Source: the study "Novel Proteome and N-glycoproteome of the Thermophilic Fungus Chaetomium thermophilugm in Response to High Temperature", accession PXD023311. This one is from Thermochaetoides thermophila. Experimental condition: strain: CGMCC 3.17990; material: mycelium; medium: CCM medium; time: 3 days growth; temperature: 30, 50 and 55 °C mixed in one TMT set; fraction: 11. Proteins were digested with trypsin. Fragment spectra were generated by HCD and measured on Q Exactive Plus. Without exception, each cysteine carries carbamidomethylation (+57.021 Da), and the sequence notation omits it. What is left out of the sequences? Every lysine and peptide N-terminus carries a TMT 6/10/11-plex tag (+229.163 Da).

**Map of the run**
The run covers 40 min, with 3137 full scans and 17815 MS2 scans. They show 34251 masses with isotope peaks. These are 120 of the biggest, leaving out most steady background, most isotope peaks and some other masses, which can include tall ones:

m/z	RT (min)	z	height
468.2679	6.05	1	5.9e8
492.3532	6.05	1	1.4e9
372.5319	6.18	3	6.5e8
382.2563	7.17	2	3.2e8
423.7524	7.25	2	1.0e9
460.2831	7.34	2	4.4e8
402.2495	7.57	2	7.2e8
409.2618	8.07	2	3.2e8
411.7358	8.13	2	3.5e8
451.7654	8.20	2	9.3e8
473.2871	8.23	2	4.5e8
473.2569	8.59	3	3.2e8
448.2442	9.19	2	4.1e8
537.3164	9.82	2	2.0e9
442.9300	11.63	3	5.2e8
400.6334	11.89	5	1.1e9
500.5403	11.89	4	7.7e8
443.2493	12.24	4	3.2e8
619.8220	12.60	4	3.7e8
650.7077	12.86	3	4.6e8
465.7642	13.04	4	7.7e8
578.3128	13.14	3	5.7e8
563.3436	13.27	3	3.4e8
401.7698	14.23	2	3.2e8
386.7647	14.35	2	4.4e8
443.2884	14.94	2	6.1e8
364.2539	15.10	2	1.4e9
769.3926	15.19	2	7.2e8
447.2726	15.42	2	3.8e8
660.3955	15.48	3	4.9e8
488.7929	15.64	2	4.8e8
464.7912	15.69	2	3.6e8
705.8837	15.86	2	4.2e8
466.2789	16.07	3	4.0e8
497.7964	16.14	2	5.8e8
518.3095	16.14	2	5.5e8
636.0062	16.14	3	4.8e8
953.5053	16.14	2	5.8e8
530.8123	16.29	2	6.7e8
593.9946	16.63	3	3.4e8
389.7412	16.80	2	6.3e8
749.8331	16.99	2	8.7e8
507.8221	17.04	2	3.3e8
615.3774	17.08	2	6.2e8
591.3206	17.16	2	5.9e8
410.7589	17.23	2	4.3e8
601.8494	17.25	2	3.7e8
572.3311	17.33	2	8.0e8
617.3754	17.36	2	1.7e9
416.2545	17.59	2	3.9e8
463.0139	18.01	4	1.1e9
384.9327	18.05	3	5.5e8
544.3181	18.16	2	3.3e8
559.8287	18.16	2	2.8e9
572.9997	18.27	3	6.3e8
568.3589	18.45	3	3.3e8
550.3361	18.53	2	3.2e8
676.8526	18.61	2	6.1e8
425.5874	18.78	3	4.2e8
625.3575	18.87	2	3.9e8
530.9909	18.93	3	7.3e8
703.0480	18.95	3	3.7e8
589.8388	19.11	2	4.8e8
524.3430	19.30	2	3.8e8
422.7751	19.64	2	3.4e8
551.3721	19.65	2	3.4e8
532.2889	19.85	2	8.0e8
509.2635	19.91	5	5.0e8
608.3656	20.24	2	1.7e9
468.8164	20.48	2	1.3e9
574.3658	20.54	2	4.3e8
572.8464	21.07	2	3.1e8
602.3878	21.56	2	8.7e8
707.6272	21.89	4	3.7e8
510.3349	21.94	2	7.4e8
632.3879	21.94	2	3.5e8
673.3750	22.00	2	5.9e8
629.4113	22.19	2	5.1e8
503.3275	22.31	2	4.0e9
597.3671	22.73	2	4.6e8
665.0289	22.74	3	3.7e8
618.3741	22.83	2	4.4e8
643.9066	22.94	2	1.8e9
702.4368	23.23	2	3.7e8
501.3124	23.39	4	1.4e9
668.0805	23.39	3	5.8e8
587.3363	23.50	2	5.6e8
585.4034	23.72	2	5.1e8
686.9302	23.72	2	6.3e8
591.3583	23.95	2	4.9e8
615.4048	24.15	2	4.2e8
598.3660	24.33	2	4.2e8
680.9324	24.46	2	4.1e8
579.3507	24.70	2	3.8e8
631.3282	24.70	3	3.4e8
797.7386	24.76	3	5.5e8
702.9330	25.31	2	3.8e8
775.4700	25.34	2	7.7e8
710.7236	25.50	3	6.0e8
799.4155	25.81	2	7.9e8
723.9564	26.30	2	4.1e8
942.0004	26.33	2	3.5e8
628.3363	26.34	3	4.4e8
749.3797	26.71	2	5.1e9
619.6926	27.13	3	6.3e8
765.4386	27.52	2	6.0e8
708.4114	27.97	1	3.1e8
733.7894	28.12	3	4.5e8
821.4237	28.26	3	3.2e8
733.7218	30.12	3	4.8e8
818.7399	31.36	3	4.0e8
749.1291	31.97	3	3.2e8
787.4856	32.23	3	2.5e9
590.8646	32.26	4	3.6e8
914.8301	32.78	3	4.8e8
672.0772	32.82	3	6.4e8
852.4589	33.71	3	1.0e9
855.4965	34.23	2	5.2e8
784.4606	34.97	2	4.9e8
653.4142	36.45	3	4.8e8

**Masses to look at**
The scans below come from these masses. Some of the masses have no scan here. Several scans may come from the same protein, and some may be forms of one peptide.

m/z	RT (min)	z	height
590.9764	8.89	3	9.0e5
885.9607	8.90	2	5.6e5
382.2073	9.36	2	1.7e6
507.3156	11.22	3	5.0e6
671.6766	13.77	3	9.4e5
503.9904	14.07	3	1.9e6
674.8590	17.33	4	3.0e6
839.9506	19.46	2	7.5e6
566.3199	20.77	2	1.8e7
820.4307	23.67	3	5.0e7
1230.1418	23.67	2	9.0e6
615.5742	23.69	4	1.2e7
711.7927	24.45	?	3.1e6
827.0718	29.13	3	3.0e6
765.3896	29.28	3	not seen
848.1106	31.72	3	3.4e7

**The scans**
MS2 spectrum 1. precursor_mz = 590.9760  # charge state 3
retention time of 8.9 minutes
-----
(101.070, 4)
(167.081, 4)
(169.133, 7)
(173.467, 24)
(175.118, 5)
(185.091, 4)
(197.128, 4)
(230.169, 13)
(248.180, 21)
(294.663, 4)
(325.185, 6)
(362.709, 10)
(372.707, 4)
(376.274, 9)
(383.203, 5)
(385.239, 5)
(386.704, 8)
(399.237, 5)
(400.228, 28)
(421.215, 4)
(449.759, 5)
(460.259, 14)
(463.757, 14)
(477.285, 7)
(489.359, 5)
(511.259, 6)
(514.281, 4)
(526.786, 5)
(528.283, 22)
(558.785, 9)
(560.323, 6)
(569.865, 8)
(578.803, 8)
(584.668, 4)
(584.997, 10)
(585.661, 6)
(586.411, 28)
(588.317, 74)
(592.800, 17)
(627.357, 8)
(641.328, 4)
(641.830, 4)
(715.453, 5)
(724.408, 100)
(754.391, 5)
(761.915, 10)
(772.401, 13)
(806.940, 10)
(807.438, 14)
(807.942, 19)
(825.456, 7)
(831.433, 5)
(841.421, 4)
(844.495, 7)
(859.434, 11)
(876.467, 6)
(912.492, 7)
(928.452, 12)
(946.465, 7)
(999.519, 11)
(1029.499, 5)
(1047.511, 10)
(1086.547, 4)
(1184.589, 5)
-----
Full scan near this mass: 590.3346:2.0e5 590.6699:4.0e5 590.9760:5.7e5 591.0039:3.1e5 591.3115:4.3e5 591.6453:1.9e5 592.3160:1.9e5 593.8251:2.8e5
Assignments:
y1 175.118
y4 400.228
y5 528.283
y6 627.357
y7 724.408
y7++ 362.709
y8 825.456
y9 912.492
y10 999.519
y11 1086.547
b2 460.259
b3 588.317
b5 772.401
b6 859.434
b7 946.465
b8 1047.511
y4-NH3 383.203
y5-NH3 511.259
y8-H2O 807.438
b5-H2O 754.391
b6-H2O 841.421
b7-H2O 928.452
b8-H2O 1029.499
a3 560.323
int(PS-H2O) 167.081
int(PV-CO) 169.133
int(PS) 185.091
int(PV) 197.128
int(PVQ) 325.185
Q immonium 101.070
cleaved tag 230.169
Ranking: {"TEQPSSSTPVQPAGR": "99%"}
Source protein: diacylglycerol O-acyltransferase (CTHT_0009330, G0S0A5, Chaetomium thermophilum)

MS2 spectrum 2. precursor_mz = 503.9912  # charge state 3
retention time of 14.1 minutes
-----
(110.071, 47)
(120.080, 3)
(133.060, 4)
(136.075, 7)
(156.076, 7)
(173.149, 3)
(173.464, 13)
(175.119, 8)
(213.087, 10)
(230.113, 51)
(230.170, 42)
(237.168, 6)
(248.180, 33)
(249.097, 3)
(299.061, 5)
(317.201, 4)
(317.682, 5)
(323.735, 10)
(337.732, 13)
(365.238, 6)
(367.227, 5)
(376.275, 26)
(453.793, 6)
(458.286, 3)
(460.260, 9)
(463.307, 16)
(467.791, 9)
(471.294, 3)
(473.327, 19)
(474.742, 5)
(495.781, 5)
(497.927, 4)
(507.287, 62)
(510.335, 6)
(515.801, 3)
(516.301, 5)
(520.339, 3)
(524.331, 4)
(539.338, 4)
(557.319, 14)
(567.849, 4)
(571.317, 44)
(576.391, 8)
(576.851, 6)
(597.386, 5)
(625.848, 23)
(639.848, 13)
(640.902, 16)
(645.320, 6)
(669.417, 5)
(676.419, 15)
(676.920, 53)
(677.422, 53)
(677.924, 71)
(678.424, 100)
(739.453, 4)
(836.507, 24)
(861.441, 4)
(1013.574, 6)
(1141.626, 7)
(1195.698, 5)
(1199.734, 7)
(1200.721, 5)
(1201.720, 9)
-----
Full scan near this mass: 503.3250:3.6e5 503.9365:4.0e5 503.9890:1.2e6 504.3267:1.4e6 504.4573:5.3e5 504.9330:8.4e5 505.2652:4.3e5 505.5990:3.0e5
Assignments:
y1 376.275
y2 463.307
y3 576.391
y4 739.453
y5 836.507
y6++ 597.386
b1 317.201
b2++ 337.732
b4++ 467.791
b5++ 524.331
b6++ 567.849
Y immonium 136.075
cleaved tag 230.170
Ranking: {"SKPYISK": "90%"}
Source protein: Putative inositol polyphosphate protein (CTHT_0061260, G0SF95, Chaetomium thermophilum)

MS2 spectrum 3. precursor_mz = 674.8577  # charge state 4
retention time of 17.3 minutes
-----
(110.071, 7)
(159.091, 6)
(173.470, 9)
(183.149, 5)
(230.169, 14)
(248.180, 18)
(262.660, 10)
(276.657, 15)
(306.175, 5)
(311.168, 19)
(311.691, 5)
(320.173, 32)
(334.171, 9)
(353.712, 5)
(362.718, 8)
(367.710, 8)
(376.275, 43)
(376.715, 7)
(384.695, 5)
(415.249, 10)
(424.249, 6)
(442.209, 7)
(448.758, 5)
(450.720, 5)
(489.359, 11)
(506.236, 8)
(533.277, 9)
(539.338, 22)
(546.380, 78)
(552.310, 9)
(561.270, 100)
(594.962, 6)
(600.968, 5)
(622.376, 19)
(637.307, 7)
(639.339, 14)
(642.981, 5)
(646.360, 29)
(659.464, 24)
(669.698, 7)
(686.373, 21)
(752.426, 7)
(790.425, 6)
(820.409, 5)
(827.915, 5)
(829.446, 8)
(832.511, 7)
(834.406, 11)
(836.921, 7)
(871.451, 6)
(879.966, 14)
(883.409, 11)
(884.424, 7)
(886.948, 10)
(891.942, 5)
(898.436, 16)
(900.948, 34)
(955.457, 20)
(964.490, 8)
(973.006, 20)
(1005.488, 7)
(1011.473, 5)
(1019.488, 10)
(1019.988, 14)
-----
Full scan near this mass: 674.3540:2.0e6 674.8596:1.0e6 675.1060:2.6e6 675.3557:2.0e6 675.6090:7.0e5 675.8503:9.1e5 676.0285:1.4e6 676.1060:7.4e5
Assignments:
y1 376.275
y2 489.359
y3 546.380
y4 659.464
y12++ 829.446
y13++ 879.966
y14++ 973.006
b2 415.249
b3 552.310
b3++ 276.657
b4 639.339
b4++ 320.173
b5 752.426
b5++ 376.715
b12++ 834.406
b13++ 898.436
b14++ 955.457
b14+++ 637.307
b15++ 1019.488
y13-NH3++ 871.451
y14-NH3++ 964.490
b4-H2O++ 311.168
b5-H2O++ 367.710
H immonium 110.071
W immonium 159.091
cleaved tag 230.169
b15++ isotope 1019.988
Ranking: {"NAHSIWTNDRNEQNQLGIK": "99%"}
Source protein: Glycoside hydrolase family 76 protein (CTHT_0038080, G0S8A0, Chaetomium thermophilum)

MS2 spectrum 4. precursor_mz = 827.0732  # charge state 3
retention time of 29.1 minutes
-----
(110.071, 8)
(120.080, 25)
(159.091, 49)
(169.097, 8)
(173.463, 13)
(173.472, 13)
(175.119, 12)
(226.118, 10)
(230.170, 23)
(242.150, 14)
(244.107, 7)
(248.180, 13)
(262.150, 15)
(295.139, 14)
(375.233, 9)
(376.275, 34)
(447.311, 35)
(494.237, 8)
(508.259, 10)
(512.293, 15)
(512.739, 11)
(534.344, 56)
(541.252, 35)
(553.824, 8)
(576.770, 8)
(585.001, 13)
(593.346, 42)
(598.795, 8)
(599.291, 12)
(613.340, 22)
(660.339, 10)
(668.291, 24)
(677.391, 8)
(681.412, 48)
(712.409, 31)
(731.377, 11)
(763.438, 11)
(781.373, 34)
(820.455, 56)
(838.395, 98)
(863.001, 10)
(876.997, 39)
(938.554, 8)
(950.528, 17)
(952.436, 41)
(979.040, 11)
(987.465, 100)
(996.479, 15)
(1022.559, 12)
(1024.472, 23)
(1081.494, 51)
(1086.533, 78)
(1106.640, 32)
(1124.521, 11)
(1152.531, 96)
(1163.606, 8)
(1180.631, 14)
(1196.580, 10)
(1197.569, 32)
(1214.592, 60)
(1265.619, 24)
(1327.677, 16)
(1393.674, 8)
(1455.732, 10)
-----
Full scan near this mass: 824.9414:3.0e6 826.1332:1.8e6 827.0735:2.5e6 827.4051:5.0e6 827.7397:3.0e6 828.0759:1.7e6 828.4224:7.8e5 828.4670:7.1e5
Assignments:
y1 175.119
y2 262.150
y3 375.233
y4 512.293
y5 613.340
y6 712.409
y8 987.465
y8++ 494.237
y9 1086.533
y10 1214.592
y11 1327.677
y13 1455.732
b2 508.259
b3 668.291
b4 781.373
b5 838.395
b6 1024.472
b7 1081.494
b8 1152.531
b9 1265.619
b10 1393.674
y10-H2O 1196.580
y10-NH3 1197.569
y10-H2O++ 598.795
y10-NH3++ 599.291
a6 996.479
int(IQ) 242.150
int(GW) 244.107
H immonium 110.071
W immonium 159.091
cleaved tag 230.170
Ranking: {"YDCLGWGAIQVCDVTHISR": "99%"}
Source protein: C3H1-type domain-containing protein (CTHT_0018490, G0S2U2, Chaetomium thermophilum)

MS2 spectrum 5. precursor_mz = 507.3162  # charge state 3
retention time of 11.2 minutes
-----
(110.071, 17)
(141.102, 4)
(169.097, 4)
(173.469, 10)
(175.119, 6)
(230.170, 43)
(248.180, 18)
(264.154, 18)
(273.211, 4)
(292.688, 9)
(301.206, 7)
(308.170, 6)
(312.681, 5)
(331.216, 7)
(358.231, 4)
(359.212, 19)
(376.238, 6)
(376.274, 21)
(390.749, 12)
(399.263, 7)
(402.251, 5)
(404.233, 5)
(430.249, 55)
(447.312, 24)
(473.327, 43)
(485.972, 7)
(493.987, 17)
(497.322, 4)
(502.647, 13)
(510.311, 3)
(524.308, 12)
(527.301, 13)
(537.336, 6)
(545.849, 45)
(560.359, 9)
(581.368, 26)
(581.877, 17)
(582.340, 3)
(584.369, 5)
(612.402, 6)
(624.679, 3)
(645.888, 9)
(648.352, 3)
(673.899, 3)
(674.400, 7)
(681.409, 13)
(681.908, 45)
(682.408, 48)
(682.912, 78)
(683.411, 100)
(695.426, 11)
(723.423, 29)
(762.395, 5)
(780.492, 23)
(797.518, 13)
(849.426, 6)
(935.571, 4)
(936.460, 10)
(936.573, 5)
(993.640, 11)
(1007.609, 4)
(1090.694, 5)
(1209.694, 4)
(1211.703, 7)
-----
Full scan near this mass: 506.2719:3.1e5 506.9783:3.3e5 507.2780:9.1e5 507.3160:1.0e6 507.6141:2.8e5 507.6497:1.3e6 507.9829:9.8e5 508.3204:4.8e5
Assignments:
y1 376.274
y2 473.327
y5 797.518
y5++ 399.263
y7 993.640
y7++ 497.322
y8 1090.694
y8++ 545.849
y9++ 581.368
b1 359.212
b2 430.249
b3 527.301
b5 723.423
b8++ 524.308
y3-NH3 612.402
y5-NH3 780.492
y5-NH3++ 390.749
y8-NH3++ 537.336
a1 331.216
a2 402.251
a5 695.426
cleaved tag 230.170
Ranking: {"EAPPVPARPK": "99%"}
Source protein: Putative inositol polyphosphate protein (CTHT_0061260, G0SF95, Chaetomium thermophilum)

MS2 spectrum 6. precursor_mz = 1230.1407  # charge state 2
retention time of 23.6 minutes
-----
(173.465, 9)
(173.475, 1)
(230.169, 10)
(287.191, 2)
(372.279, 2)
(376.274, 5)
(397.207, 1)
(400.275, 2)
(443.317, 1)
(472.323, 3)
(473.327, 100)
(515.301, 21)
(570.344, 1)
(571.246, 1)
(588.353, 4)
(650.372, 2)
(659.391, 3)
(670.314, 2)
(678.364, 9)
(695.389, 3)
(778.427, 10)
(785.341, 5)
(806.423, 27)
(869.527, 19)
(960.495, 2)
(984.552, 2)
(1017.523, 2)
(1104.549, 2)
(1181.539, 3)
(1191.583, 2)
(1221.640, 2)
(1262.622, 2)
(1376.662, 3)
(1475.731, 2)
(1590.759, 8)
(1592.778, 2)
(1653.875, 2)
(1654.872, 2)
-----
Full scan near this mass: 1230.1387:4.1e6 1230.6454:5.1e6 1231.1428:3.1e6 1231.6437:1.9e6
Assignments:
y1 376.274
y2 473.327
y3 588.353
y4 659.391
y6 869.527
y7 984.552
y15 1653.875
b1 287.191
b2 400.275
b3 515.301
b4 678.364
b5 806.423
b7 960.495
b8 1017.523
b9 1104.549
b10 1191.583
b11 1262.622
b12 1376.662
b13 1475.731
b14 1590.759
y3-H2O 570.344
a2 372.279
a4 650.372
a5 778.427
int(DPLA) 397.207
cleaved tag 230.169
y15 isotope 1654.872
Ranking: {"GLDYQPGGSSANVDPLADPK": "99%"}
Source protein: 1,3-beta-glucanosyltransferase (CTHT_0035460, G0S6S8, Chaetomium thermophilum)

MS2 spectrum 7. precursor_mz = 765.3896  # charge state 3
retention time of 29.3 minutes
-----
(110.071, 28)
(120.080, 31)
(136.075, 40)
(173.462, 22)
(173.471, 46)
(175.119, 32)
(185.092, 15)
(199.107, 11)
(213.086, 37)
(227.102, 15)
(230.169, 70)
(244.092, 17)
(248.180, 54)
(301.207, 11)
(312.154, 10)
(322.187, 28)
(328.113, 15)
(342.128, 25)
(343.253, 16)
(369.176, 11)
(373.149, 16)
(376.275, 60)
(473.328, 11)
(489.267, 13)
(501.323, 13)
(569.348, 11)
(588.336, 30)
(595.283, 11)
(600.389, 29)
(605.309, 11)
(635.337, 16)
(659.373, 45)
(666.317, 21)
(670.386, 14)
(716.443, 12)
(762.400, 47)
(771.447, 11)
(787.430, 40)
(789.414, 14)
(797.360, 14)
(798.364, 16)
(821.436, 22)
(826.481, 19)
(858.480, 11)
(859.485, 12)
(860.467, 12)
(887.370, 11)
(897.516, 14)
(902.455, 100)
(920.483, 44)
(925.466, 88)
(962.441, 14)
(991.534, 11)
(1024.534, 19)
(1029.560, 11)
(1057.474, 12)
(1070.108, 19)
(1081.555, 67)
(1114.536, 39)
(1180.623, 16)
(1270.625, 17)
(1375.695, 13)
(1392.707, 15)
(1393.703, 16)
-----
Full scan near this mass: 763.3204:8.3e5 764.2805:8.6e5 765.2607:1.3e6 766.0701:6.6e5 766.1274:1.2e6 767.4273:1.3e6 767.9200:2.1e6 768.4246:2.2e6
Assignments:
y1 175.119
y6 762.400
y7 925.466
y8 1024.534
y9 1081.555
y10 1180.623
y12 1392.707
b2 489.267
b3 588.336
b4 659.373
b5 787.430
b6 902.455
b8 1114.536
b10 1270.625
int(DP-CO) 185.092
int(DP) 213.086
int(QD) 244.092
int(PDV) 312.154
int(DPD) 328.113
int(PDVG) 369.176
H immonium 110.071
F immonium 120.080
Y immonium 136.075
cleaved tag 230.169
y12 isotope 1393.703
Ranking: {"VCVAQDPDVGVYGFVFHR": "99%"}
Source protein: Calcium-dependent cysteine-type endopeptidase-like protein (CTHT_0052240, G0SDL8, Chaetomium thermophilum)

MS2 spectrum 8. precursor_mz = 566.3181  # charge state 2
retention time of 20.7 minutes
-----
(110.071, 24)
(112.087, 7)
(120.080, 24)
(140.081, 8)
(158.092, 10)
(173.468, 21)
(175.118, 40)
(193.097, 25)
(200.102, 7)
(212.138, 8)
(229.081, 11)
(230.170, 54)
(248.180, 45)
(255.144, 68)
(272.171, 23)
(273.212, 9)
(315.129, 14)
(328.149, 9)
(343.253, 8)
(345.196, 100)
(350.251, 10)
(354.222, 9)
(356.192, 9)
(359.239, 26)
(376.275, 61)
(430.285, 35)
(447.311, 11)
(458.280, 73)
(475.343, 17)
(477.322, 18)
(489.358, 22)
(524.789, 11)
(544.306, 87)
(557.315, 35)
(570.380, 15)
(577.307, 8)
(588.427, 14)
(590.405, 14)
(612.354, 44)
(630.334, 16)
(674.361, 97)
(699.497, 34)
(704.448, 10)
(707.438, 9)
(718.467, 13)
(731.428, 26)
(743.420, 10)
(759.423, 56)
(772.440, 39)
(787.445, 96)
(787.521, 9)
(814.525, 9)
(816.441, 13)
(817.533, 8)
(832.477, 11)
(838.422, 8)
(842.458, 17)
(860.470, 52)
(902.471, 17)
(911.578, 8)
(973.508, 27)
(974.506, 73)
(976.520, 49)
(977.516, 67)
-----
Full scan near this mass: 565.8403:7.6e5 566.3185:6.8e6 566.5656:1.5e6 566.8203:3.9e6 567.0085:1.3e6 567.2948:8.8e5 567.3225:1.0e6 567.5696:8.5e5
Assignments:
y1 175.118
y2 272.171
y5 577.307
y6 674.361
y7 787.445
b1 345.196
b2 458.280
b4 612.354
b5 759.423
b6 860.470
y1-NH3 158.092
y2-NH3 255.144
y3-NH3 356.192
b6-H2O 842.458
a2 430.285
a5 731.428
a6 832.477
p-H2O++ 557.315
R-NH3 immonium 112.087
F immonium 120.080
cleaved tag 230.170
Ranking: {"DIPGFTPR": "99%"}
Source protein: Serine hydrolase domain-containing protein (CTHT_0010690, G0S0N8, Chaetomium thermophilum)

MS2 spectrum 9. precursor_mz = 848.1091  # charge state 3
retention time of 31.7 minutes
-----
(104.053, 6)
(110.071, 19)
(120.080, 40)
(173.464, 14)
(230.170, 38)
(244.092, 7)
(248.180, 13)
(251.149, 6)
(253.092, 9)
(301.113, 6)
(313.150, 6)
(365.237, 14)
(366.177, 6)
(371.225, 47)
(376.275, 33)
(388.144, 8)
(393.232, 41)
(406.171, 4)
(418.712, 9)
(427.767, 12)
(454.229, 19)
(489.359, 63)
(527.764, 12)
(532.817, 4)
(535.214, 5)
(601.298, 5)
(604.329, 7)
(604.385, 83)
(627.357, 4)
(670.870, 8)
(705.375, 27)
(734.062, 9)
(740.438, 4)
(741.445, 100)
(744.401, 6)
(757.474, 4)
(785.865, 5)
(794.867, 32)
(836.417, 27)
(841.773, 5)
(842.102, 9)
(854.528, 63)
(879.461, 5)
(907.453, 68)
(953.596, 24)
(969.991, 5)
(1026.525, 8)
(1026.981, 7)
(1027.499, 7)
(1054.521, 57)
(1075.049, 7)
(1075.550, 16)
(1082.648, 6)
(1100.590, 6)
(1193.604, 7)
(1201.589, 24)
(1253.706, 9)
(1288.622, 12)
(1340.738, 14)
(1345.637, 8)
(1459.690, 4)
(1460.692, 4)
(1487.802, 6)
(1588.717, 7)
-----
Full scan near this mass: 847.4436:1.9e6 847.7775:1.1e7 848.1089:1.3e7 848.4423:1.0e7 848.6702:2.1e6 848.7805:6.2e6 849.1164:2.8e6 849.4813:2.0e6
Assignments:
y1 376.275
y2 489.359
y3 604.385
y4 741.445
y4++ 371.225
y5 854.528
y5++ 427.767
y6 953.596
y7 1082.648
y9 1253.706
y9++ 627.357
y10 1340.738
y10++ 670.870
y11 1487.802
y11++ 744.401
y16++ 1026.525
y17++ 1075.049
b1 393.232
b3 604.329
b4 705.375
b5 836.417
b6 907.453
b7 1054.521
b8 1201.589
b9 1288.622
b10 1345.637
b11 1459.690
b12 1588.717
b16++ 1026.981
y7-H2O++ 532.817
a1 365.237
a6 879.461
p-H2O+++ 841.773
p-NH3+++ 842.102
int(NE) 244.092
int(IH) 251.149
int(HD) 253.092
int(GNE) 301.113
int(PNT) 313.150
int(IHD) 366.177
int(SGNE) 388.144
int(FSGN) 406.171
M immonium 104.053
H immonium 110.071
F immonium 120.080
cleaved tag 230.170
y17++ isotope 1075.550
b11 isotope 1460.692
Ranking: {"YPNTMAFFSGNEVIHDLK as its M+1 isotope": "99%"}
Source protein: 1,3-beta-glucanosyltransferase (CTHT_0035460, G0S6S8, Chaetomium thermophilum)

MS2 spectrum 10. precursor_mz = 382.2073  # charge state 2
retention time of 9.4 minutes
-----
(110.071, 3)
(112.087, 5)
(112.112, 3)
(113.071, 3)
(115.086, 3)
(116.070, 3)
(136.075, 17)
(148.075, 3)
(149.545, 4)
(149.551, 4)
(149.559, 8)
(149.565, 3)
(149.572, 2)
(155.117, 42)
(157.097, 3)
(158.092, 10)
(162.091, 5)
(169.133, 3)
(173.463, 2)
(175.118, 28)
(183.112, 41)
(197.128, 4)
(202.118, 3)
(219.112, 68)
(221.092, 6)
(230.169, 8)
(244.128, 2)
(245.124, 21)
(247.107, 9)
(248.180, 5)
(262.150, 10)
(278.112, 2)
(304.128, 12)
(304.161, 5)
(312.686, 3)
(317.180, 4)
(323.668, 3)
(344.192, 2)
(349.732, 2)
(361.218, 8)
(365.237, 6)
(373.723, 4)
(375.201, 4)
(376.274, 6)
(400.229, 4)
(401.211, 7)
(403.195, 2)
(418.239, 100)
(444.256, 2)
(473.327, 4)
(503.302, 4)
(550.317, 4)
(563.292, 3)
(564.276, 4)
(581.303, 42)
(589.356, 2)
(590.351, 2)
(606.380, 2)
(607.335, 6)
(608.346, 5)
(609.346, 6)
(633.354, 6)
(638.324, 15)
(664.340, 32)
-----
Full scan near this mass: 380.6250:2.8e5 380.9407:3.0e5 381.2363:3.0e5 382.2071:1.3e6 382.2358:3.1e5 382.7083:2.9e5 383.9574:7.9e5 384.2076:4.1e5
Assignments: none
Ranking: no reliable match

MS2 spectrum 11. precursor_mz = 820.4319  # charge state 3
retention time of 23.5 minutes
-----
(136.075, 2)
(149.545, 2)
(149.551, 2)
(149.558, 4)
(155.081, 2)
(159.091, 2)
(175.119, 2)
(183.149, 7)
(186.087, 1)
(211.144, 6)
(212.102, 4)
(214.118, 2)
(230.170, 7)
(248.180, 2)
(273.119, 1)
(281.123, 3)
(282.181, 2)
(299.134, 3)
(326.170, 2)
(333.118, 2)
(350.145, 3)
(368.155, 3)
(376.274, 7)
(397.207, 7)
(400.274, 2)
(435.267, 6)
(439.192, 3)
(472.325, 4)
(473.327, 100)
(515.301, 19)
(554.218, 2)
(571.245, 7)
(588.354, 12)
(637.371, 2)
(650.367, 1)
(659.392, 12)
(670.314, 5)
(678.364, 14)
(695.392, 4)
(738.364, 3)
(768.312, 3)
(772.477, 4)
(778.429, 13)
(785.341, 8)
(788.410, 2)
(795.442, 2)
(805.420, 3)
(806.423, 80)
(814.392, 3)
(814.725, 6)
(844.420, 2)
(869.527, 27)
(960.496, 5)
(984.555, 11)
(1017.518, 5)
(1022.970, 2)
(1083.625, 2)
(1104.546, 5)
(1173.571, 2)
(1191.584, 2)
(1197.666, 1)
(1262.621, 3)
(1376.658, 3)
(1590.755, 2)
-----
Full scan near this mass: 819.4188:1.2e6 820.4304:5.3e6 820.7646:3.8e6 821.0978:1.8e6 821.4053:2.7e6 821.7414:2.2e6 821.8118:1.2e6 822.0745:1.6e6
Same neutral mass as scan 6, at another charge and at about the same time. The peaks in common include scan 6's b12, b14, y1, y2, y3, y4, y6 and y7.
Assignments:
y1 376.274
y2 473.327
y3 588.354
y4 659.392
y5 772.477
y6 869.527
y6++ 435.267
y7 984.555
y8 1083.625
y9 1197.666
b2 400.274
b3 515.301
b4 678.364
b5 806.423
b7 960.496
b8 1017.518
b9 1104.546
b10 1191.584
b11 1262.621
b12 1376.658
b14 1590.755
b5-H2O 788.410
b10-H2O 1173.571
a4 650.367
a5 778.429
int(PG) 155.081
int(PL-CO) 183.149
int(AN) 186.087
int(PL) 211.144
int(PGG) 212.102
int(NV) 214.118
int(SAN) 273.119
int(PLA) 282.181
int(PGGS) 299.134
int(DPL) 326.170
int(DPLA) 397.207
Y immonium 136.075
cleaved tag 230.170
Ranking: {"GLDYQPGGSSANVDPLADPK": "99%"}
Source protein: 1,3-beta-glucanosyltransferase (CTHT_0035460, G0S6S8, Chaetomium thermophilum)

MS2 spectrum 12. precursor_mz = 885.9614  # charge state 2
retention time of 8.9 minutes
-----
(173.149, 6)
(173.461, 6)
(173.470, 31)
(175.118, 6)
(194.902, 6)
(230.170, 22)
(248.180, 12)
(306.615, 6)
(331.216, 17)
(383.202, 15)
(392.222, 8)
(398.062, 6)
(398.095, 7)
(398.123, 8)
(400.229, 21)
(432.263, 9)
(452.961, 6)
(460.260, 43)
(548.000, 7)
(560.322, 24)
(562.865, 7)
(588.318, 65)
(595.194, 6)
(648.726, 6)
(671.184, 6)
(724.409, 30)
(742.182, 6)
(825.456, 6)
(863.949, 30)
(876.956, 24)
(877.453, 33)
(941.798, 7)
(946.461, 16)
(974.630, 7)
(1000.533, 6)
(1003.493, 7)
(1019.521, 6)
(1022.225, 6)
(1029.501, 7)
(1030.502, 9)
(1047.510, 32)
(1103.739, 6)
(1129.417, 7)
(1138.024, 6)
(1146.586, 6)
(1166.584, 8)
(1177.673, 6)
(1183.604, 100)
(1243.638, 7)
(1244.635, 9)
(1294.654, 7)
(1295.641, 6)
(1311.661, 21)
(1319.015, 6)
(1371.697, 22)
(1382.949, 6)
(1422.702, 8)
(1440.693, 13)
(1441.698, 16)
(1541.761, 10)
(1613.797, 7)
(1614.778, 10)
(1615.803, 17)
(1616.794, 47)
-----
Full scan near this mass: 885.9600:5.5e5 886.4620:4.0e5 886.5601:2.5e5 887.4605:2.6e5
Same neutral mass as scan 1, in a different charge state and at about the same time. The peaks in common include that scan's b2, b3, b7, b8, y1, y4, y7 and y8.
Assignments:
y1 175.118
y4 400.229
y7 724.409
y8 825.456
y12 1183.604
y13 1311.661
y14 1440.693
b1 331.216
b2 460.260
b3 588.318
b7 946.461
b8 1047.510
b10 1243.638
b11 1371.697
y4-NH3 383.202
y12-NH3 1166.584
y14-H2O 1422.702
b8-H2O 1029.501
a2 432.263
a3 560.322
a8 1019.521
p-H2O++ 876.956
p-NH3++ 877.453
cleaved tag 230.170
b8-H2O isotope 1030.502
b10 isotope 1244.635
y14 isotope 1441.698
Ranking: {"TEQPSSSTPVQPAGR": "99%"}
Source protein: diacylglycerol O-acyltransferase (CTHT_0009330, G0S0A5, Chaetomium thermophilum)

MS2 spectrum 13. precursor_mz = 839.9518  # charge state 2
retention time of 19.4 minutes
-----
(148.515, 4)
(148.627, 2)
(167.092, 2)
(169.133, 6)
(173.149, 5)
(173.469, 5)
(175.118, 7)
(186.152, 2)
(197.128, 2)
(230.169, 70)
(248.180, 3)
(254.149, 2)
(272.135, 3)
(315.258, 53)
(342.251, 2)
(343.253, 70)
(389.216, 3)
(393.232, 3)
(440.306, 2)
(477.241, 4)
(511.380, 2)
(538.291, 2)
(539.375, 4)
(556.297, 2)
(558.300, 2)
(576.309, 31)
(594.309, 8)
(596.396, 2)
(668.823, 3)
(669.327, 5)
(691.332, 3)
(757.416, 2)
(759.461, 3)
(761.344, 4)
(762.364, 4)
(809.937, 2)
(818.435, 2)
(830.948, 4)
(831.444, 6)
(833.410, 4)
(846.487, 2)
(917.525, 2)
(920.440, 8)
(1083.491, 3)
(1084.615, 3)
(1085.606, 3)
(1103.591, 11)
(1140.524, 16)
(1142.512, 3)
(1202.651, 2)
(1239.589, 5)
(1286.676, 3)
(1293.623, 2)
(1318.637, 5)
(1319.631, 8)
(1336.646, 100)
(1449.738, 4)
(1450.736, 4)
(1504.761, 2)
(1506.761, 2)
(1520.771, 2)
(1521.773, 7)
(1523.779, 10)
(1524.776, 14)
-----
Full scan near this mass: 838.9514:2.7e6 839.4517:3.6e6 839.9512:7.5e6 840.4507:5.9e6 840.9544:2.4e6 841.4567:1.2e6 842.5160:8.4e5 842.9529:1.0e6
Assignments:
y1 175.118
y4 477.241
y5 576.309
y6 691.332
y7 762.364
y8 833.410
y9 920.440
y10 1083.491
y11 1140.524
y12 1239.589
y13 1336.646
y13++ 668.823
b1 343.253
b2 440.306
b3 539.375
b4 596.396
b5 759.461
b6 846.487
b7 917.525
b9 1103.591
b10 1202.651
y2-NH3 272.135
y5-H2O 558.300
y13-H2O 1318.637
y13-NH3 1319.631
a1 315.258
a3 511.380
p-H2O++ 830.948
p-NH3++ 831.444
int(PV-CO) 169.133
int(PV) 197.128
int(PVG) 254.149
cleaved tag 230.169
y13++ isotope 669.327
Ranking: {"IPVGYSAADVSTNR": "99%"}
Source protein: 1,3-beta-glucanosyltransferase (CTHT_0035460, G0S6S8, Chaetomium thermophilum)

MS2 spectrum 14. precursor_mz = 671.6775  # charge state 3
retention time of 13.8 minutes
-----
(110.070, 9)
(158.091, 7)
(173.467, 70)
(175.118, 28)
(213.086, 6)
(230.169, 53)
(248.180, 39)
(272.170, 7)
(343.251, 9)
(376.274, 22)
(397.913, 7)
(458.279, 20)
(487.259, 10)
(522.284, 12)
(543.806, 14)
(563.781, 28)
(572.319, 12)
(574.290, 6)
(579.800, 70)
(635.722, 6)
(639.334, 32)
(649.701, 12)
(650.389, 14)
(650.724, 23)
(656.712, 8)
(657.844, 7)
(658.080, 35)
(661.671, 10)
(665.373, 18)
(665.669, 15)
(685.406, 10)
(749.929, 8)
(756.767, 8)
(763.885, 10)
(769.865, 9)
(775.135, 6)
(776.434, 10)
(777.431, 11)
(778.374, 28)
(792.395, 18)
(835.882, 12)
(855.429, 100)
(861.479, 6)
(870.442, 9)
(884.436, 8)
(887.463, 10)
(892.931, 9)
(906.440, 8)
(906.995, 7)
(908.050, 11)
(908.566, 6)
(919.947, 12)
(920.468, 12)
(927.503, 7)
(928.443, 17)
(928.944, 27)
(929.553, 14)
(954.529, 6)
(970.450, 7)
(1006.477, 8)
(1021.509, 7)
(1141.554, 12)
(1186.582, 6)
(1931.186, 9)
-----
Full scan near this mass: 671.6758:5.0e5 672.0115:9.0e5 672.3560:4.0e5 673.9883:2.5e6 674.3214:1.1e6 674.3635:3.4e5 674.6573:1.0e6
Assignments:
y1 175.118
y5 487.259
y6 574.290
y9 855.429
y10 970.450
y11++ 563.781
y15++ 778.374
y16++ 835.882
b1 343.251
b2 458.279
b3 572.319
b4 685.406
b6 887.463
b7++ 522.284
b8++ 579.800
b12++ 763.885
b13++ 792.395
b15++ 884.436
b16++ 919.947
y1-NH3 158.091
y15-NH3++ 769.865
b6-NH3 870.442
b8-NH3 1141.554
p-H2O+++ 665.669
int(DP) 213.086
cleaved tag 230.169
Ranking: {"LDNLSDRDPSPSGPSAR": "99%"}
Source protein: Putative inositol polyphosphate protein (CTHT_0061260, G0SF95, Chaetomium thermophilum)

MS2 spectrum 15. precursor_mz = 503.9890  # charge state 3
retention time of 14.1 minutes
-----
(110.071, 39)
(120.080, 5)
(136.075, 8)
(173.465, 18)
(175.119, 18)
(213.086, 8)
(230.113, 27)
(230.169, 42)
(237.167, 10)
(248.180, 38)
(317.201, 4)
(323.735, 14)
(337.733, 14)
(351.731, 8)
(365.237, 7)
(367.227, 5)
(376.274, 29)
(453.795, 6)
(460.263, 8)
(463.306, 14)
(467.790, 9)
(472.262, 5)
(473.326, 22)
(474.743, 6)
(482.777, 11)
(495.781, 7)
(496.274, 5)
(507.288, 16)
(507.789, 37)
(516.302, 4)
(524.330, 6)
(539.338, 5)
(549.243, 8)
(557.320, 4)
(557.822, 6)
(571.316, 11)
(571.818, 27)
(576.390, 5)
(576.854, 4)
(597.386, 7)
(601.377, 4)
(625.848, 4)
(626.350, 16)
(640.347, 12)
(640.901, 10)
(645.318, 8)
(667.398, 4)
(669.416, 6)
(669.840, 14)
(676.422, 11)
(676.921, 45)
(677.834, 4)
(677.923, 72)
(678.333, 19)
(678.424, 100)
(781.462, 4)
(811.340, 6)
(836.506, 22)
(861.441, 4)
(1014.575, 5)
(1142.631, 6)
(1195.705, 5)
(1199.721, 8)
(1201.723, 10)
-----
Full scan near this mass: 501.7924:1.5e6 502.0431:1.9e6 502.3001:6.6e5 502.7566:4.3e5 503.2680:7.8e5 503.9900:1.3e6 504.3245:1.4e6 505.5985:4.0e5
Same precursor as scan 2 and at about the same time. Shared peaks include scan 2's b2++, b4++, b5++, y1, y2, y3, y5 and y6++.
Assignments:
y1 376.274
y2 463.306
y3 576.390
y5 836.506
y6++ 597.386
b1 317.201
b2++ 337.733
b4++ 467.790
b5++ 524.330
Y immonium 136.075
cleaved tag 230.169
Ranking: {"SKPYISK": "90%"}
Source protein: Putative inositol polyphosphate protein (CTHT_0061260, G0SF95, Chaetomium thermophilum)

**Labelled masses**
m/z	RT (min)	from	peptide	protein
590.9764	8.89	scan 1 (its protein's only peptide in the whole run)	TEQPSSSTPVQPAGR	diacylglycerol O-acyltransferase (G0S0A5) (rests on one peptide)
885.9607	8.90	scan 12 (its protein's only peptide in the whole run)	TEQPSSSTPVQPAGR	diacylglycerol O-acyltransferase (G0S0A5) (rests on one peptide)
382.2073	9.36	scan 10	unknown	-
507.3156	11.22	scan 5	EAPPVPARPK	Putative inositol polyphosphate protein (G0SF95)
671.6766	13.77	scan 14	LDNLSDRDPSPSGPSAR	Putative inositol polyphosphate protein (G0SF95)
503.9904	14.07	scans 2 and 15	SKPYISK	Putative inositol polyphosphate protein (G0SF95)
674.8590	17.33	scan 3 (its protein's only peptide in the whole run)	NAHSIWTNDRNEQNQLGIK	Glycoside hydrolase family 76 protein (G0S8A0) (rests on one peptide)
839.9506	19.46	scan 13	IPVGYSAADVSTNR	1,3-beta-glucanosyltransferase (G0S6S8)
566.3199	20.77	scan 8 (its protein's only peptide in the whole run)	DIPGFTPR	Serine hydrolase domain-containing protein (G0S0N8) (rests on one peptide)
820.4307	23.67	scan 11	GLDYQPGGSSANVDPLADPK	1,3-beta-glucanosyltransferase (G0S6S8)
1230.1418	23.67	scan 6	GLDYQPGGSSANVDPLADPK	1,3-beta-glucanosyltransferase (G0S6S8)
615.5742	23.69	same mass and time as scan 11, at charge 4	GLDYQPGGSSANVDPLADPK	1,3-beta-glucanosyltransferase (G0S6S8)
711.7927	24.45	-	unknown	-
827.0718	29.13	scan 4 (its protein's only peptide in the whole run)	YDCLGWGAIQVCDVTHISR	C3H1-type domain-containing protein (G0S2U2) (rests on one peptide)
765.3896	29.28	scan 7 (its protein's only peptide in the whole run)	VCVAQDPDVGVYGFVFHR	Calcium-dependent cysteine-type endopeptidase-like protein (G0SDL8) (rests on one peptide)
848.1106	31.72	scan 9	YPNTMAFFSGNEVIHDLK as its M+1 isotope	1,3-beta-glucanosyltransferase (G0S6S8)

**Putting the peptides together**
- Scans 2, 5, 14 and 15: 3 peptides of Putative inositol polyphosphate protein (CTHT_0061260, G0SF95, Chaetomium thermophilum). These scans cover residues 98-107, 110-126 and 586-592 of its 1330 residues.
- Scans 6, 9, 11 and 13: 3 peptides of 1,3-beta-glucanosyltransferase (CTHT_0035460, G0S6S8, Chaetomium thermophilum). These scans cover residues 53-72, 152-169 and 197-210 of its 453 residues.